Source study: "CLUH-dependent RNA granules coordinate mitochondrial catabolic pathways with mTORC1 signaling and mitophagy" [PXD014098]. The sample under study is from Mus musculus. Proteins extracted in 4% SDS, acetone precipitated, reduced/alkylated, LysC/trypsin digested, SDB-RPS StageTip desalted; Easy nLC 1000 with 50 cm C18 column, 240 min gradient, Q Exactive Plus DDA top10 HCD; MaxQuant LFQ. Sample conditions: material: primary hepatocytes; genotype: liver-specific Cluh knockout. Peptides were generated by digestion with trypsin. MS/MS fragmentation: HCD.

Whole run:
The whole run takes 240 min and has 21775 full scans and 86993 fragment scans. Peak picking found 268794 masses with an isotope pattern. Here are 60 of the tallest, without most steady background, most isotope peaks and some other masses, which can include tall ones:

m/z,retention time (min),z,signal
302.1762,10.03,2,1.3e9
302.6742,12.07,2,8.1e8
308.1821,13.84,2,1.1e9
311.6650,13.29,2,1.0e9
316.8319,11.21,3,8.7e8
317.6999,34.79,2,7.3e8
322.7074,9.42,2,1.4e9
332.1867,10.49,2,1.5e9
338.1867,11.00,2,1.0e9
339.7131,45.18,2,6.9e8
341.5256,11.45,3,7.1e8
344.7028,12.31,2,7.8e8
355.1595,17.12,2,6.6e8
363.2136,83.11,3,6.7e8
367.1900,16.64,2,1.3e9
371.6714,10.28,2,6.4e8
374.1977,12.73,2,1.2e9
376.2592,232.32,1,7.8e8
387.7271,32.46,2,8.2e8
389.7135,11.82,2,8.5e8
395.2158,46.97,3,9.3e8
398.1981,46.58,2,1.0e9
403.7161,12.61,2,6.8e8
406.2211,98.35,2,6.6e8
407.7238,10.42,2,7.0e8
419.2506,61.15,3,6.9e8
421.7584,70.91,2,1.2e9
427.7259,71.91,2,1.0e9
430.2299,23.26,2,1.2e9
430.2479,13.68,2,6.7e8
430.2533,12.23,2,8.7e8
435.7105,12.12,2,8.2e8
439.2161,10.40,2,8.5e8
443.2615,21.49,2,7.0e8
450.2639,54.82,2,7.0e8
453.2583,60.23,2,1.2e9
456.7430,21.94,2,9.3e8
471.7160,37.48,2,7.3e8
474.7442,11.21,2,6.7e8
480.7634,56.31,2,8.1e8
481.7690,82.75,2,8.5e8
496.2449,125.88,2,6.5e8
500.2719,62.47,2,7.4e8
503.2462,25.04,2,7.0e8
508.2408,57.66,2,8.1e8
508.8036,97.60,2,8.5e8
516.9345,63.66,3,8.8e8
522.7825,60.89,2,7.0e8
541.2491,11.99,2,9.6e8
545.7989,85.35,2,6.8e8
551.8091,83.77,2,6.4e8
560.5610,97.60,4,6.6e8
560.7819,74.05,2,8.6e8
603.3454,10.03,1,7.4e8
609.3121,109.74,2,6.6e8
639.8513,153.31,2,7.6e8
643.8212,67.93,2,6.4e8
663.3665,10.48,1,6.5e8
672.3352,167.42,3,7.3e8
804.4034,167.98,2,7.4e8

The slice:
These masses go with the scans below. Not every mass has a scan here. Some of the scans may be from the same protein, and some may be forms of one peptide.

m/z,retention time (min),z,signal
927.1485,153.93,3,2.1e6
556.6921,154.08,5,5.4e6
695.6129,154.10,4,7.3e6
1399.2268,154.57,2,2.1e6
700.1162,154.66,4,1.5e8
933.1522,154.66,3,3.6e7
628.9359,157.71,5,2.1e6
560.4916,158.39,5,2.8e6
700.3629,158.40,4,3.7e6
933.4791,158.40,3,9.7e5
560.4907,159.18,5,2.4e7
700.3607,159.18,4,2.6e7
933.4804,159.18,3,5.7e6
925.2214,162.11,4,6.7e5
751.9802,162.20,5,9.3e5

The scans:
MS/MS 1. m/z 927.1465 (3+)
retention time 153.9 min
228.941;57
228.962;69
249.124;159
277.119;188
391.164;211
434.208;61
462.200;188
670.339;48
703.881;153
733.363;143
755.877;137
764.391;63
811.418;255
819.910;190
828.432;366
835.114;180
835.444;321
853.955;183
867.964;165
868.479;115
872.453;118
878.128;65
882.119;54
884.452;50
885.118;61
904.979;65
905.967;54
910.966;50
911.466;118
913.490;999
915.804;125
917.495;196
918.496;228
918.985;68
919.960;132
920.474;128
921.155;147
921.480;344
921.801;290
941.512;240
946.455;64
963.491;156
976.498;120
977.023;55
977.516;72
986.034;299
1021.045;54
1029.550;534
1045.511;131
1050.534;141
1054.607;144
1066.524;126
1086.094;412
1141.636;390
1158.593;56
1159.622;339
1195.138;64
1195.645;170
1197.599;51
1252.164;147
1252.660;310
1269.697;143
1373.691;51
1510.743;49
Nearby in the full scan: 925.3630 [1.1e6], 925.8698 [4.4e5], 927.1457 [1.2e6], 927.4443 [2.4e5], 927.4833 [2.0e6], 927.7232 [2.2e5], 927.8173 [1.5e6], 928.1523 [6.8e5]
Identified fragments: y8 828.432; y9 +L 941.512; y10 +L 1054.607; y11 +S 1141.636; y12 +Q 1269.697; y13^2 +H 703.881; y15^2 +SQ 811.418; y16^2 +I 867.964; y17^2 +V 917.495; y18^2 +H 986.034; y19^2 +S 1029.550; y20^2 +L 1086.094; y21^2 +F 1159.622; y22^2 +A 1195.138; y23^2 +N 1252.164; y23^3 835.114; y24^3 +E 878.128; b2 +FE 277.119; b3 +N 391.164; b4 +A 462.200; b8 946.455; b9 +V 1045.511; b10 +I 1158.593; b12 +SQ 1373.691; b13 +H 1510.743; b13^2 755.877; b14^2 +Q 819.910; b16^2 +SL 919.960; b17^2 +L 976.498; y12-17 1252.660; y18-18^2 977.023; y18-17^2 977.516; y19-17^2 1021.045; b16-18^2 910.966; b16-17^2 911.466; a2 249.124; a4 434.208; p-18^3 921.155; p-17^3 921.480; y23^3 M+1 835.444; y22^2 M+1 1195.645
Sequence: FENAFLSHVISQHQSLLGNIRSD(-18.01)GK (very weak, 30%) / FENAFLSHVISQHQSLLGNIRS(-18.01)DGK (very weak, 10%)
Localization is not certain.

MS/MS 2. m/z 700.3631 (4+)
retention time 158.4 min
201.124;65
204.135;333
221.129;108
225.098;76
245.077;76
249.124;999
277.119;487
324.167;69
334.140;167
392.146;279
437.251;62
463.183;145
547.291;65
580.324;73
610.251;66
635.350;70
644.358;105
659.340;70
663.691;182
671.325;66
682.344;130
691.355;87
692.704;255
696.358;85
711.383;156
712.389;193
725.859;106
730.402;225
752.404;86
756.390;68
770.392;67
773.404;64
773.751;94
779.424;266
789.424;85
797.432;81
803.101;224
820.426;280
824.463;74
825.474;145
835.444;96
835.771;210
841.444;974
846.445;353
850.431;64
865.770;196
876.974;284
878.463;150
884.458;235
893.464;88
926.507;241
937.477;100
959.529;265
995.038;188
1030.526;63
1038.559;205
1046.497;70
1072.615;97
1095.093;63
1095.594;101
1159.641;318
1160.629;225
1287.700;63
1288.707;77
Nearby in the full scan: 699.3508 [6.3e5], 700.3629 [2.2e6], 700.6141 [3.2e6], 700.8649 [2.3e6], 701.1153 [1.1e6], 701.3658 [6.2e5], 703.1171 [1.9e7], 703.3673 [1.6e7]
Identified fragments: y2 +GK 204.135; y7 789.424; y8 +G 846.445; y9 +L 959.529; y10 +L 1072.615; y11 +S 1159.641; y11^2 580.324; y12 +Q 1287.700; y12^2 644.358; y15^2 +SQH 820.426; y15^3 547.291; y16^2 +I 876.974; y17^2 +V 926.507; y18^2 +H 995.038; y18^3 663.691; y19^2 +S 1038.559; y19^3 692.704; y20^2 +L 1095.093; y20^3 730.402; y21^3 +F 779.424; y22^3 +A 803.101; y23^3 +N(+0.98) 841.444; y24^3 +E 884.458; b2 +FE 277.119; b3 +N(+0.98) 392.146; b4 +A 463.183; b5 +F 610.251; b9 1046.497; b23^3 865.770; y12-18^2 635.350; a2 249.124; internal-LS 201.124; internal-SH 225.098; internal-EN(+0.98) 245.077; internal-SHV 324.167; internal-N(+0.98)AF 334.140; internal-LSHV 437.251; y20^2 M+1 1095.594; y12 M+1 1288.707
Sequence: FEN(+0.98)AFLSHVISQHQSLLGNIRSDGK (very strong, 99%)

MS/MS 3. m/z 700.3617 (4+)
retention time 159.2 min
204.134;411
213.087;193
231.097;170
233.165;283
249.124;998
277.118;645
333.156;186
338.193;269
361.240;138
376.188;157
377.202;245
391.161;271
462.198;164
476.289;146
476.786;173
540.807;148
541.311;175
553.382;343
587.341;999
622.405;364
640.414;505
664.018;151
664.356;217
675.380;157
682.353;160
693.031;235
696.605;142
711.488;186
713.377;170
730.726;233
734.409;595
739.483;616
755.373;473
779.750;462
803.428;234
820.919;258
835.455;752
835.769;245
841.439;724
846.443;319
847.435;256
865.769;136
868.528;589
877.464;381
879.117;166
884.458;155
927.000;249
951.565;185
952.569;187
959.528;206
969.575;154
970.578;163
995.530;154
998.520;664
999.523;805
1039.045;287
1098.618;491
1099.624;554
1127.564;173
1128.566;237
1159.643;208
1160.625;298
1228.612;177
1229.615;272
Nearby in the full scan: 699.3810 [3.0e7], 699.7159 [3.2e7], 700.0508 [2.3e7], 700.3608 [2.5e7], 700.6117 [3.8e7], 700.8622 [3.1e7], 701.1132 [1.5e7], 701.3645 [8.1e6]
The same precursor as scan 2. A modification may sit on another residue here, which would move the fragments between the two sites. Recurring here: scan 2's b2, b23^3, y2, y8, y9, y11, y23^3 and y24^3.
Identified fragments: y2 +GK 204.134; y6 675.380; y6^2 338.193; y8 +GN 846.443; y9 +L 959.528; y11 +SL 1159.643; y13^2 +HQ(+0.98) 713.377; y15^2 +SQ 820.919; y16^2 +I 877.464; y17^2 +V 927.000; y18^2 +H 995.530; y18^3 664.018; y19^2 +S 1039.045; y19^3 693.031; y20^3 +L 730.726; y21^3 +F 779.750; y22^3 +A 803.428; y23^3 +N 841.439; y24^3 +E 884.458; b2 +FE 277.118; b3 +N 391.161; b4 +A 462.198; b23^3 865.769; a2 249.124; internal-NAF 333.156; y18^3 M+1 664.356
Sequence: FENAFLSHVISQHQ(+0.98)SLLGNIRSDGK (strong, 85%) / FENAFLSHVISQHQSLLGN(+0.98)IRSDGK (very weak, 5%) / FENAFLSHVISQ(+0.98)HQSLLGNIRSDGK (very weak, 5%)
Localization is not certain.

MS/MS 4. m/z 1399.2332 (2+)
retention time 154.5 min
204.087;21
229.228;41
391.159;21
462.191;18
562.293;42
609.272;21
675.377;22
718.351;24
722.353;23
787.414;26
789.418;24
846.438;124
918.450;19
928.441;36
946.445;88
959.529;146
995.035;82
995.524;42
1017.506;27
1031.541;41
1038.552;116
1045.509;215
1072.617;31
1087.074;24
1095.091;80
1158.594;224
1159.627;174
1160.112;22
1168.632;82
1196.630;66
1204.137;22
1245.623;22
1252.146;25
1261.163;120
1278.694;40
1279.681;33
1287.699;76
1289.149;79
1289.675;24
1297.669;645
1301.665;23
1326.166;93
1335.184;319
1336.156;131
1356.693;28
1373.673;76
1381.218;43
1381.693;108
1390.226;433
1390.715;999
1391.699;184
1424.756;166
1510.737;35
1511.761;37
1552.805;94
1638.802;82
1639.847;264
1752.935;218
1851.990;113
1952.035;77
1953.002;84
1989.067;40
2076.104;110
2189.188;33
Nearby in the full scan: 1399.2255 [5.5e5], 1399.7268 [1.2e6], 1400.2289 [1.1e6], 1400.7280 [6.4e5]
Compared with scan 3, this peptide measures about 0.97 Da lighter. Recurring here: scan 3's b3, b4, y6, y8, y9 and y11. Shifted by that mass, divided by the ion's charge: that scan's y18^2 to 995.035, y19^2 to 1038.552.
Identified fragments: y5 562.293; y6 +I 675.377; y7 +N 789.418; y8 +G 846.438; y9 +L 959.529; y10 +L 1072.617; y11 +S 1159.627; y12 +Q 1287.699; y13 +H 1424.756; y14 +Q 1552.805; y15 +S 1639.847; y16 +I 1752.935; y17 +V 1851.990; y18 +H 1989.067; y18^2 995.035; y19 +S 2076.104; y19^2 1038.552; y20 +L 2189.188; y20^2 1095.091; y21^2 +F 1168.632; y22^2 +A 1204.137; y23^2 +N 1261.163; b3 +FEN 391.159; b4 +A 462.191; b5 +F 609.272; b6 +L 722.353; b8 +SH 946.445; b9 +V 1045.509; b10 +I 1158.594; b11 +S 1245.623; b12 +Q 1373.673; b13 +H 1510.737; b14 +Q 1638.802; b17 +SLL 1952.035; b21^2 1196.630; b23^2 +SD 1297.669; b24^2 +G 1326.166; y21-17^2 1160.112; y23-18^2 1252.146; b8-18 928.441; b23-17^2 1289.149; a8 918.450; p-18^2 1390.226; p-17^2 1390.715
Sequence: FENAFLSHVISQHQSLLGNIRSDGK (strong, 90%)

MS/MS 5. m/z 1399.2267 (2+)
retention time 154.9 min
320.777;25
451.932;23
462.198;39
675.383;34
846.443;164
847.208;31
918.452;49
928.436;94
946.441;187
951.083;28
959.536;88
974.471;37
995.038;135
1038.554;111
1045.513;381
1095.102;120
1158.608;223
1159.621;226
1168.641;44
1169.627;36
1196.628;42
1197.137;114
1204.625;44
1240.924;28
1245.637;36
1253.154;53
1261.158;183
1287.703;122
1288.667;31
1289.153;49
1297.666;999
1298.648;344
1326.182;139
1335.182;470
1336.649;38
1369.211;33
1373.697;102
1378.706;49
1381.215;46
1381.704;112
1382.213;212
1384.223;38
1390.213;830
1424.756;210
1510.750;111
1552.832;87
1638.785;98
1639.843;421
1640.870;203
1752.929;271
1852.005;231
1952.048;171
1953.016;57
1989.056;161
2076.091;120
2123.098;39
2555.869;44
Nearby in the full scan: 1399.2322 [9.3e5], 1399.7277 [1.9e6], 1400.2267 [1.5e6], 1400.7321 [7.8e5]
The same precursor as scan 4 and at about the same time. Shared peaks include that scan's y17, y18, y18^2, y19, y19^2, y20^2, y21^2 and y23^2.
Identified fragments: y6 675.383; y8 +GN 846.443; y9 +L 959.536; y11 +SL 1159.621; y12 +Q 1287.703; y13 +H 1424.756; y14 +Q 1552.832; y15 +S 1639.843; y16 +I 1752.929; y17 +V 1852.005; y18 +H 1989.056; y18^2 995.038; y19 +S 2076.091; y19^2 1038.554; y20^2 +L 1095.102; y21^2 +F 1168.641; y23^2 +NA 1261.158; b4 462.198; b8 946.441; b9 +V 1045.513; b10 +I 1158.608; b11 +S 1245.637; b12 +Q 1373.697; b13 +H 1510.750; b14 +Q 1638.785; b19 2123.098; b21^2 +IR 1196.628; b23^2 +SD 1297.666; b24^2 +G 1326.182; b8-18 928.436; b23-18^2 1288.667; b23-17^2 1289.153; a8 918.452; p-18^2 1390.213; b21^2 M+1 1197.137
Sequence: FENAFLSHVISQHQSLLGNIRSDGK (very strong, 99%)

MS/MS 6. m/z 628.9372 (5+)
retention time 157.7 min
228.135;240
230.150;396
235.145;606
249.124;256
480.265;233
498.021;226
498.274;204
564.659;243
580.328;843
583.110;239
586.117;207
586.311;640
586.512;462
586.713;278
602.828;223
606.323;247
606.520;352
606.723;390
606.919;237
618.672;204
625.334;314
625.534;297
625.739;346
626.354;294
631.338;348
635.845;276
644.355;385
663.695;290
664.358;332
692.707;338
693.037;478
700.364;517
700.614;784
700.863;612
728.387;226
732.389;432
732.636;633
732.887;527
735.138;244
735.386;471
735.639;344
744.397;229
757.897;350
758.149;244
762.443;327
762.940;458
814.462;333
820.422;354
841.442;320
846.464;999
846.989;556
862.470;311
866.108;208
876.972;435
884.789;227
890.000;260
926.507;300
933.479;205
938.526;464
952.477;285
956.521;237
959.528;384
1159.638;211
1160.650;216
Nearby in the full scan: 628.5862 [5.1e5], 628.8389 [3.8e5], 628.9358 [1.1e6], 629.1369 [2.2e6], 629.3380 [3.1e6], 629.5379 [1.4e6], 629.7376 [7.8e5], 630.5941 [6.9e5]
Against scan 2, the neutral mass is about 342.23 Da heavier. Recurring here: that scan's y11^2, y12^2, y15^2, y16^2, y17^2, y18^3, y19^3 and y23^3. Shifted by that mass: that scan's b5 to 952.477 (b8 here).
Identified fragments: y9 959.528; y9^2 480.265; y11 +SL 1159.638; y11^2 580.328; y12^2 +Q 644.355; y15^2 +SQH 820.422; y16^2 +I 876.972; y17^2 +V 926.507; y18^3 +H 663.695; y19^3 +S 692.707; y23^3 841.442; y25^3 +FE 933.479; y27^5 +TK 606.323; b8 952.477; y12-17^2 635.845; p-18^5 625.334; p-17^5 625.534; y27^5 M+1 606.520; y27^5 M+2 606.723; y27^5 M+3 606.919; p-17^5 M+1 625.739; y19^3 M+1 693.037; y11 M+1 1160.650
Sequence: ITKFEN(+0.98)AFLSHVISQHQSLLGNIRSDGK (moderate, 75%)

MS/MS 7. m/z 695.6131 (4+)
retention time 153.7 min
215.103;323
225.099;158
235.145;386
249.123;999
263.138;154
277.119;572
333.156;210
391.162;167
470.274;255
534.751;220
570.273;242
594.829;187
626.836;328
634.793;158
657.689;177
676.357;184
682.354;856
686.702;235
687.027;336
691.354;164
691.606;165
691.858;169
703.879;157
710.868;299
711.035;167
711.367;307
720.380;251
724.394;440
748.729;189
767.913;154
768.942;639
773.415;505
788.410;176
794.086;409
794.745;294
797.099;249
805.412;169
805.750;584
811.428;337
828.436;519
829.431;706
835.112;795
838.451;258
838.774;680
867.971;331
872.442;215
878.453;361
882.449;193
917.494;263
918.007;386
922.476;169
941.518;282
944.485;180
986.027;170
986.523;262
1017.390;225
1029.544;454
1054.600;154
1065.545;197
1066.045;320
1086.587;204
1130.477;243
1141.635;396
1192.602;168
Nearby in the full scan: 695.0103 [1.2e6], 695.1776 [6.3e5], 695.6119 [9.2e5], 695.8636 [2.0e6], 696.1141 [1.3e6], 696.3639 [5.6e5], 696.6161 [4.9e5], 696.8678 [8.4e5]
Against scan 5, the neutral mass is about 18.02 Da lighter. Moved by the same mass, divided by the ion's charge: that scan's y8 to 828.436, y9 to 941.518, y18^2 to 986.027, y19^2 to 1029.544.
Identified fragments: y8 828.436; y9 +L 941.518; y10 +L 1054.600; y11 +S 1141.635; y13^2 +HQ 703.879; y14^2 +Q 767.913; y15^2 +S 811.428; y16^2 +I 867.971; y17^2 +V 917.494; y18^2 +H 986.027; y18^3 657.689; y19^2 +S 1029.544; y19^3 686.702; y20^3 +L 724.394; y21^3 +F 773.415; y22^3 +A 797.099; y23^3 +N 835.112; b2 +FE 277.119; b3 +N 391.162; b24^3 878.453; y12-17^2 626.836; a2 249.123; p-17^4 691.354; internal-SH 225.099; internal-NAF 333.156; p-17^4 M+1 691.606; p-17^4 M+2 691.858; y18^2 M+1 986.523
Sequence: FENAFLSHVISQHQSLLGNIRSD(-18.01)GK (moderate, 65%) / FENAFLSHVISQHQSLLGNIRS(-18.01)DGK (very weak, 25%)
Localization is not certain.

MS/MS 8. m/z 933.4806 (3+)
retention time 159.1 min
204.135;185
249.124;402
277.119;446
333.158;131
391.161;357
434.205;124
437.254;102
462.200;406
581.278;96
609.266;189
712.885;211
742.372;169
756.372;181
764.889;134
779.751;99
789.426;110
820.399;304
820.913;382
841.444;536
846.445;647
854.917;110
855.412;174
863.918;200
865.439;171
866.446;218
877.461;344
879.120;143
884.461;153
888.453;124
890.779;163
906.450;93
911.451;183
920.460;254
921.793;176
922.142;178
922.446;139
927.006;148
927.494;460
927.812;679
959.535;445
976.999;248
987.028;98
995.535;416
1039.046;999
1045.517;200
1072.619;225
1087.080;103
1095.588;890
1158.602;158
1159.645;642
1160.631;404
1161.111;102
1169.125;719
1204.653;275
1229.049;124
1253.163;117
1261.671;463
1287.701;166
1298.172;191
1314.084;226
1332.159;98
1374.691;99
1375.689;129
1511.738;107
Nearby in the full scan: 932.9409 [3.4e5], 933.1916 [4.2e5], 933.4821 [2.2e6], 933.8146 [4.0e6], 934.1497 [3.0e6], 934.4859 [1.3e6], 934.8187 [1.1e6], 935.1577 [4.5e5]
The same neutral mass as scan 3, at another charge and at about the same time. A modification may sit on another residue here, which would move the fragments between the two sites. Recurring here: scan 3's y11, y15^2, y16^2, y17^2, y18^2, y19^2, y23^3 and y24^3.
Identified fragments: y2 +GK 204.135; y7 789.426; y8 +G 846.445; y9 +L 959.535; y10 +L 1072.619; y11 +S 1159.645; y12 +Q 1287.701; y13^2 +H 712.885; y15^2 +SQ(+0.98) 820.913; y16^2 +I 877.461; y17^2 +V 927.006; y18^2 +H 995.535; y19^2 +S 1039.046; y20^2 +L 1095.588; y21^2 +F 1169.125; y22^2 +A 1204.653; y23^2 +N 1261.671; y23^3 841.444; y24^3 +E 884.461; b2 +FE 277.119; b3 +N 391.161; b4 +A 462.200; b5 +F 609.266; b9 1045.517; b10 +I 1158.602; b12 +SQ(+0.98) 1374.691; b13 +H 1511.738; b13^2 756.372; b14^2 +Q 820.399; b15^2 +S 863.918; b16^2 +L 920.460; b17^2 +L 976.999; b23^2 1298.172; y18-17^2 987.028; y20-17^2 1087.080; y21-17^2 1160.631; y23-17^2 1253.163; b15-18^2 854.917; b15-17^2 855.412; b16-18^2 911.451; a2 249.124; a4 434.205; a5 581.278; p-18^3 927.494; p-17^3 927.812; internal-NAF 333.158; internal-LSHV 437.254; b12 M+1 1375.689
Sequence: FENAFLSHVISQ(+0.98)HQSLLGNIRSDGK (strong, 95%)

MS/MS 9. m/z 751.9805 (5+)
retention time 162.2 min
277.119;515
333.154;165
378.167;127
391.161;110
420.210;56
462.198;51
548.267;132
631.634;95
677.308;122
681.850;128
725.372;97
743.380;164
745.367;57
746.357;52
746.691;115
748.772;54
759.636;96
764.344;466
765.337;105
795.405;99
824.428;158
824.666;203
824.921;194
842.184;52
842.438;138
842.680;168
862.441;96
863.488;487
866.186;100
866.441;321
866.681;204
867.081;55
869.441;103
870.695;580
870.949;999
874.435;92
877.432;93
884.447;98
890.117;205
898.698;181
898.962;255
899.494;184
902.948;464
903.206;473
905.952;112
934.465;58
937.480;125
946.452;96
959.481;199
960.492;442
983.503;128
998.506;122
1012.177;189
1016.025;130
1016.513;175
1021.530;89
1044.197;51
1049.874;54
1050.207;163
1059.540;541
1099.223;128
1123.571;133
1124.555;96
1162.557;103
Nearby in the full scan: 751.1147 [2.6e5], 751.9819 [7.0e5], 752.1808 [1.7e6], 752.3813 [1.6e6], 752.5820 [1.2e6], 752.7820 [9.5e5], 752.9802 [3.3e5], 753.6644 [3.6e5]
Against scan 4, this peptide measures about 958.41 Da heavier. Recurring here: scan 4's b3, b4 and b8.
Identified fragments: y4 420.210; y5 +Q 548.267; y6 +E 677.308; y7 +S 764.344; y8 +I 877.432; y10 +GK(+100.02) 1162.557; y15^2 874.435; y16^2 +G 902.948; y17^2 +L 959.481; y18^2 +L 1016.025; y19^2 +S 1059.540; y20^2 +Q 1123.571; y25^3 937.480; y27^3 +SH 1012.177; y28^3 +L 1049.874; b2 +FE 277.119; b3 +N 391.161; b4 +A 462.198; b8 946.452; b24^3 884.447; b25^3 +K(+100.02) 960.492; internal-NAF 333.154; y28^3 M+1 1050.207
Sequence: FENAFLSHVISQHQSLLGNIRSDGK(+100.02)ISEQSDAK (weak, 60%)

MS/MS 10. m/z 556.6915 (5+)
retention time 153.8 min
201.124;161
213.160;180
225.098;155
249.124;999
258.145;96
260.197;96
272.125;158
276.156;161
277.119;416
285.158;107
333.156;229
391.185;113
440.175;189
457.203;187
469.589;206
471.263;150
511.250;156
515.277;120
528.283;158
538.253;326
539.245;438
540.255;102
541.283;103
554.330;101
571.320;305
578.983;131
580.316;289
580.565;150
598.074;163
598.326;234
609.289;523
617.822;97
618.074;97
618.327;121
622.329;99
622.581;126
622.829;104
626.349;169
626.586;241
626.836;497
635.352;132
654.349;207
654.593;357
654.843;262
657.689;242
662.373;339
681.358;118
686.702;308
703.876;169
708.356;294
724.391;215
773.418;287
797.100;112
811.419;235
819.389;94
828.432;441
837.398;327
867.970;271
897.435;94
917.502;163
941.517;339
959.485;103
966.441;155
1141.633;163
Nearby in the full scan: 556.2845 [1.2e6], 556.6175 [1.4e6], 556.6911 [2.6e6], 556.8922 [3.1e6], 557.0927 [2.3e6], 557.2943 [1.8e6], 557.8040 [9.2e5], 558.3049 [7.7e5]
Against scan 3, the neutral mass is about 19.00 Da lighter. Recurring here: that scan's b2. Shifted by that mass, divided by the ion's charge: scan 3's y13^2 to 703.876, y15^2 to 811.419, y16^2 to 867.970, y17^2 to 917.502, y18^3 to 657.689.
Identified fragments: y8 828.432; y9 +L 941.517; y9^2 471.263; y11 +SL 1141.633; y11^2 571.320; y12^2 +Q 635.352; y13^2 +H 703.876; y13^3 469.589; y15^2 +SQ 811.419; y15^3 541.283; y16^2 +I 867.970; y16^3 578.983; y17^2 +V 917.502; y18^3 +H 657.689; y19^3 +S 686.702; y20^3 +L 724.391; y21^3 +F 773.418; y22^3 +A 797.100; b2 +FE 277.119; b19^3 708.356; y12-18^2 626.349; y12-17^2 626.836; a2 249.124; internal-LS 201.124; internal-VI 213.160; internal-SH 225.098; internal-LGN 285.158; internal-NAF 333.156
Sequence: FENAFLSHVISQHQSLLGNIRSD(-18.01)GK (moderate, 65%) / FENAFLSHVISQHQSLLGNIRS(-18.01)DGK (very weak, 25%)
Localization is not certain.

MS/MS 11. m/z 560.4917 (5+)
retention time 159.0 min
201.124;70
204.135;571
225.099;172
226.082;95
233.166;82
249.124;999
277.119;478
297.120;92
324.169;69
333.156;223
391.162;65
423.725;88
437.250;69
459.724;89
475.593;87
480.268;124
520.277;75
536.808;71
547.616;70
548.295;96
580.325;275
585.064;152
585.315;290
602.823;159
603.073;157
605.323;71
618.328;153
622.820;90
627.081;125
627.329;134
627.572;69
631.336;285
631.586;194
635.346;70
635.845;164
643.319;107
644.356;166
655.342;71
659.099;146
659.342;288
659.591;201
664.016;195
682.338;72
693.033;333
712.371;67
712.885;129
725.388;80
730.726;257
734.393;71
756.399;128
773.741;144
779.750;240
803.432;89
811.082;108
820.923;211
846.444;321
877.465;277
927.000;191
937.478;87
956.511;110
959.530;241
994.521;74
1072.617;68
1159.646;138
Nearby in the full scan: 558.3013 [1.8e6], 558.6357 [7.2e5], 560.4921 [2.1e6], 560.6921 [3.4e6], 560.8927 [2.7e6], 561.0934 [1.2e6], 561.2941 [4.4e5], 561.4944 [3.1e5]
The same neutral mass as scan 2, at another charge. A modification may sit on another residue here, which would move the fragments between the two sites. The peaks in common include scan 2's b2, y2, y8, y9, y10, y11, y11^2 and y12^2.
Identified fragments: y2 +GK 204.135; y8 846.444; y8^2 423.725; y9 +L 959.530; y9^2 480.268; y10 +L 1072.617; y10^2 536.808; y11 +S 1159.646; y11^2 580.325; y12^2 +Q 644.356; y13^2 +H 712.885; y13^3 475.593; y15^2 +SQ(+0.98) 820.923; y15^3 547.616; y16^2 +I 877.465; y16^3 585.315; y17^2 +V 927.000; y18^3 +H 664.016; y19^3 +S 693.033; y20^3 +L 730.726; y21^3 +F 779.750; y22^3 +A 803.432; b2 +FE 277.119; b3 +N 391.162; y12-18^2 635.346; y12-17^2 635.845; a2 249.124; internal-LS 201.124; internal-SH 225.099; internal-SHV 324.169; internal-NAF 333.156; internal-LSHV 437.250
Sequence: FENAFLSHVISQ(+0.98)HQSLLGNIRSDGK (strong, 95%)

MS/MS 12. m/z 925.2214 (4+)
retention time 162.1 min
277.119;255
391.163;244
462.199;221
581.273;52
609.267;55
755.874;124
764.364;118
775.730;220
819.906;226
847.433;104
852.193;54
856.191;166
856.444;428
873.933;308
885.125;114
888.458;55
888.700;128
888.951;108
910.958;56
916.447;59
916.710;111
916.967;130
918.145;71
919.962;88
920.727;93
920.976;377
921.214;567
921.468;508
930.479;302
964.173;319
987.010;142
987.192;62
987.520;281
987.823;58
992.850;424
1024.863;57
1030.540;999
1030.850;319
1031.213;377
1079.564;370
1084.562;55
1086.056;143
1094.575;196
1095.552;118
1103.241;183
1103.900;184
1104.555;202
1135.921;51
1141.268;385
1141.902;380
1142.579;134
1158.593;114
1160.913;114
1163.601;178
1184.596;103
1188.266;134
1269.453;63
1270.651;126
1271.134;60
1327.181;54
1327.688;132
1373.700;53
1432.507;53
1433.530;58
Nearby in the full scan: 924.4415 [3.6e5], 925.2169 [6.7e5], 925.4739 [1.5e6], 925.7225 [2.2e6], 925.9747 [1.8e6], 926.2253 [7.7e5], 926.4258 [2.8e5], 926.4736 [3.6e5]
Identified fragments: y10 1104.555; y16^2 873.933; y17^2 +L 930.479; y18^2 +L 987.010; y19^2 +S 1030.540; y20^2 +Q 1094.575; y21^3 +H 775.730; y23^2 +SQ 1270.651; y23^3 847.433; y24^2 +I 1327.181; y24^3 885.125; y25^3 +V 918.145; y27^3 +SH 992.850; y29^3 +FL 1079.564; y30^3 +A 1103.241; y31^3 +N 1141.268; y31^4 856.191; y32^4 +E 888.458; b2 +FE 277.119; b3 +N 391.163; b4 +A 462.199; b5 +F 609.267; b10 1158.593; b12 +SQ 1373.700; b13^2 +H 755.874; b14^2 +Q 819.906; b16^2 +SL 919.962; b31^3 1160.913; b32^3 +A 1184.596; y17-18^2 921.468; y20-17^2 1086.056; b16-18^2 910.958; a5 581.273; p-18^4 920.727; p-17^4 920.976; y31^4 M+1 856.444; y18^2 M+1 987.520; y24^2 M+1 1327.688
Sequence: FENAFLSHVISQHQSLLGNIRSDGK(+42.01)ISEQSDAK (very weak, 35%) / FENAFLSHVISQHQSLLGNIRSDGKISEQSDAK(+42.01) (very weak, 25%)
Localization is not certain.

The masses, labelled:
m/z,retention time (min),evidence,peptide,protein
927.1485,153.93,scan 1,FENAFLSHVISQHQSLLGNIRSD(-18.01)GK (only a guess),"Atp5f1a, if the peptide is right"
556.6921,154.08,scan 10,FENAFLSHVISQHQSLLGNIRSD(-18.01)GK (site uncertain),Atp5f1a
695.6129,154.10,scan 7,FENAFLSHVISQHQSLLGNIRSD(-18.01)GK (site uncertain),Atp5f1a
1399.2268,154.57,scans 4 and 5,FENAFLSHVISQHQSLLGNIRSDGK,Atp5f1a
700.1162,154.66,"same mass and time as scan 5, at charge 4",FENAFLSHVISQHQSLLGNIRSDGK,Atp5f1a
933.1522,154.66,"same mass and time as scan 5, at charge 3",FENAFLSHVISQHQSLLGNIRSDGK,Atp5f1a
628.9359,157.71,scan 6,ITKFEN(+0.98)AFLSHVISQHQSLLGNIRSDGK (uncertain),"Atp5f1a, if the peptide is right"
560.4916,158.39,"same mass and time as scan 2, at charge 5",FEN(+0.98)AFLSHVISQHQSLLGNIRSDGK,Atp5f1a
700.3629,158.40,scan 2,FEN(+0.98)AFLSHVISQHQSLLGNIRSDGK,Atp5f1a
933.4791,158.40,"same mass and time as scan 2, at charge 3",FEN(+0.98)AFLSHVISQHQSLLGNIRSDGK,Atp5f1a
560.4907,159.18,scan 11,FENAFLSHVISQ(+0.98)HQSLLGNIRSDGK,Atp5f1a
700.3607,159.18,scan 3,FENAFLSHVISQHQ(+0.98)SLLGNIRSDGK (site uncertain),Atp5f1a
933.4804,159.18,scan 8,FENAFLSHVISQ(+0.98)HQSLLGNIRSDGK,Atp5f1a
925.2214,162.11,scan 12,FENAFLSHVISQHQSLLGNIRSDGK(+42.01)ISEQSDAK (only a guess),"Atp5f1a, if the peptide is right"
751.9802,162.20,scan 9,FENAFLSHVISQHQSLLGNIRSDGK(+100.02)ISEQSDAK (uncertain),"Atp5f1a, if the peptide is right"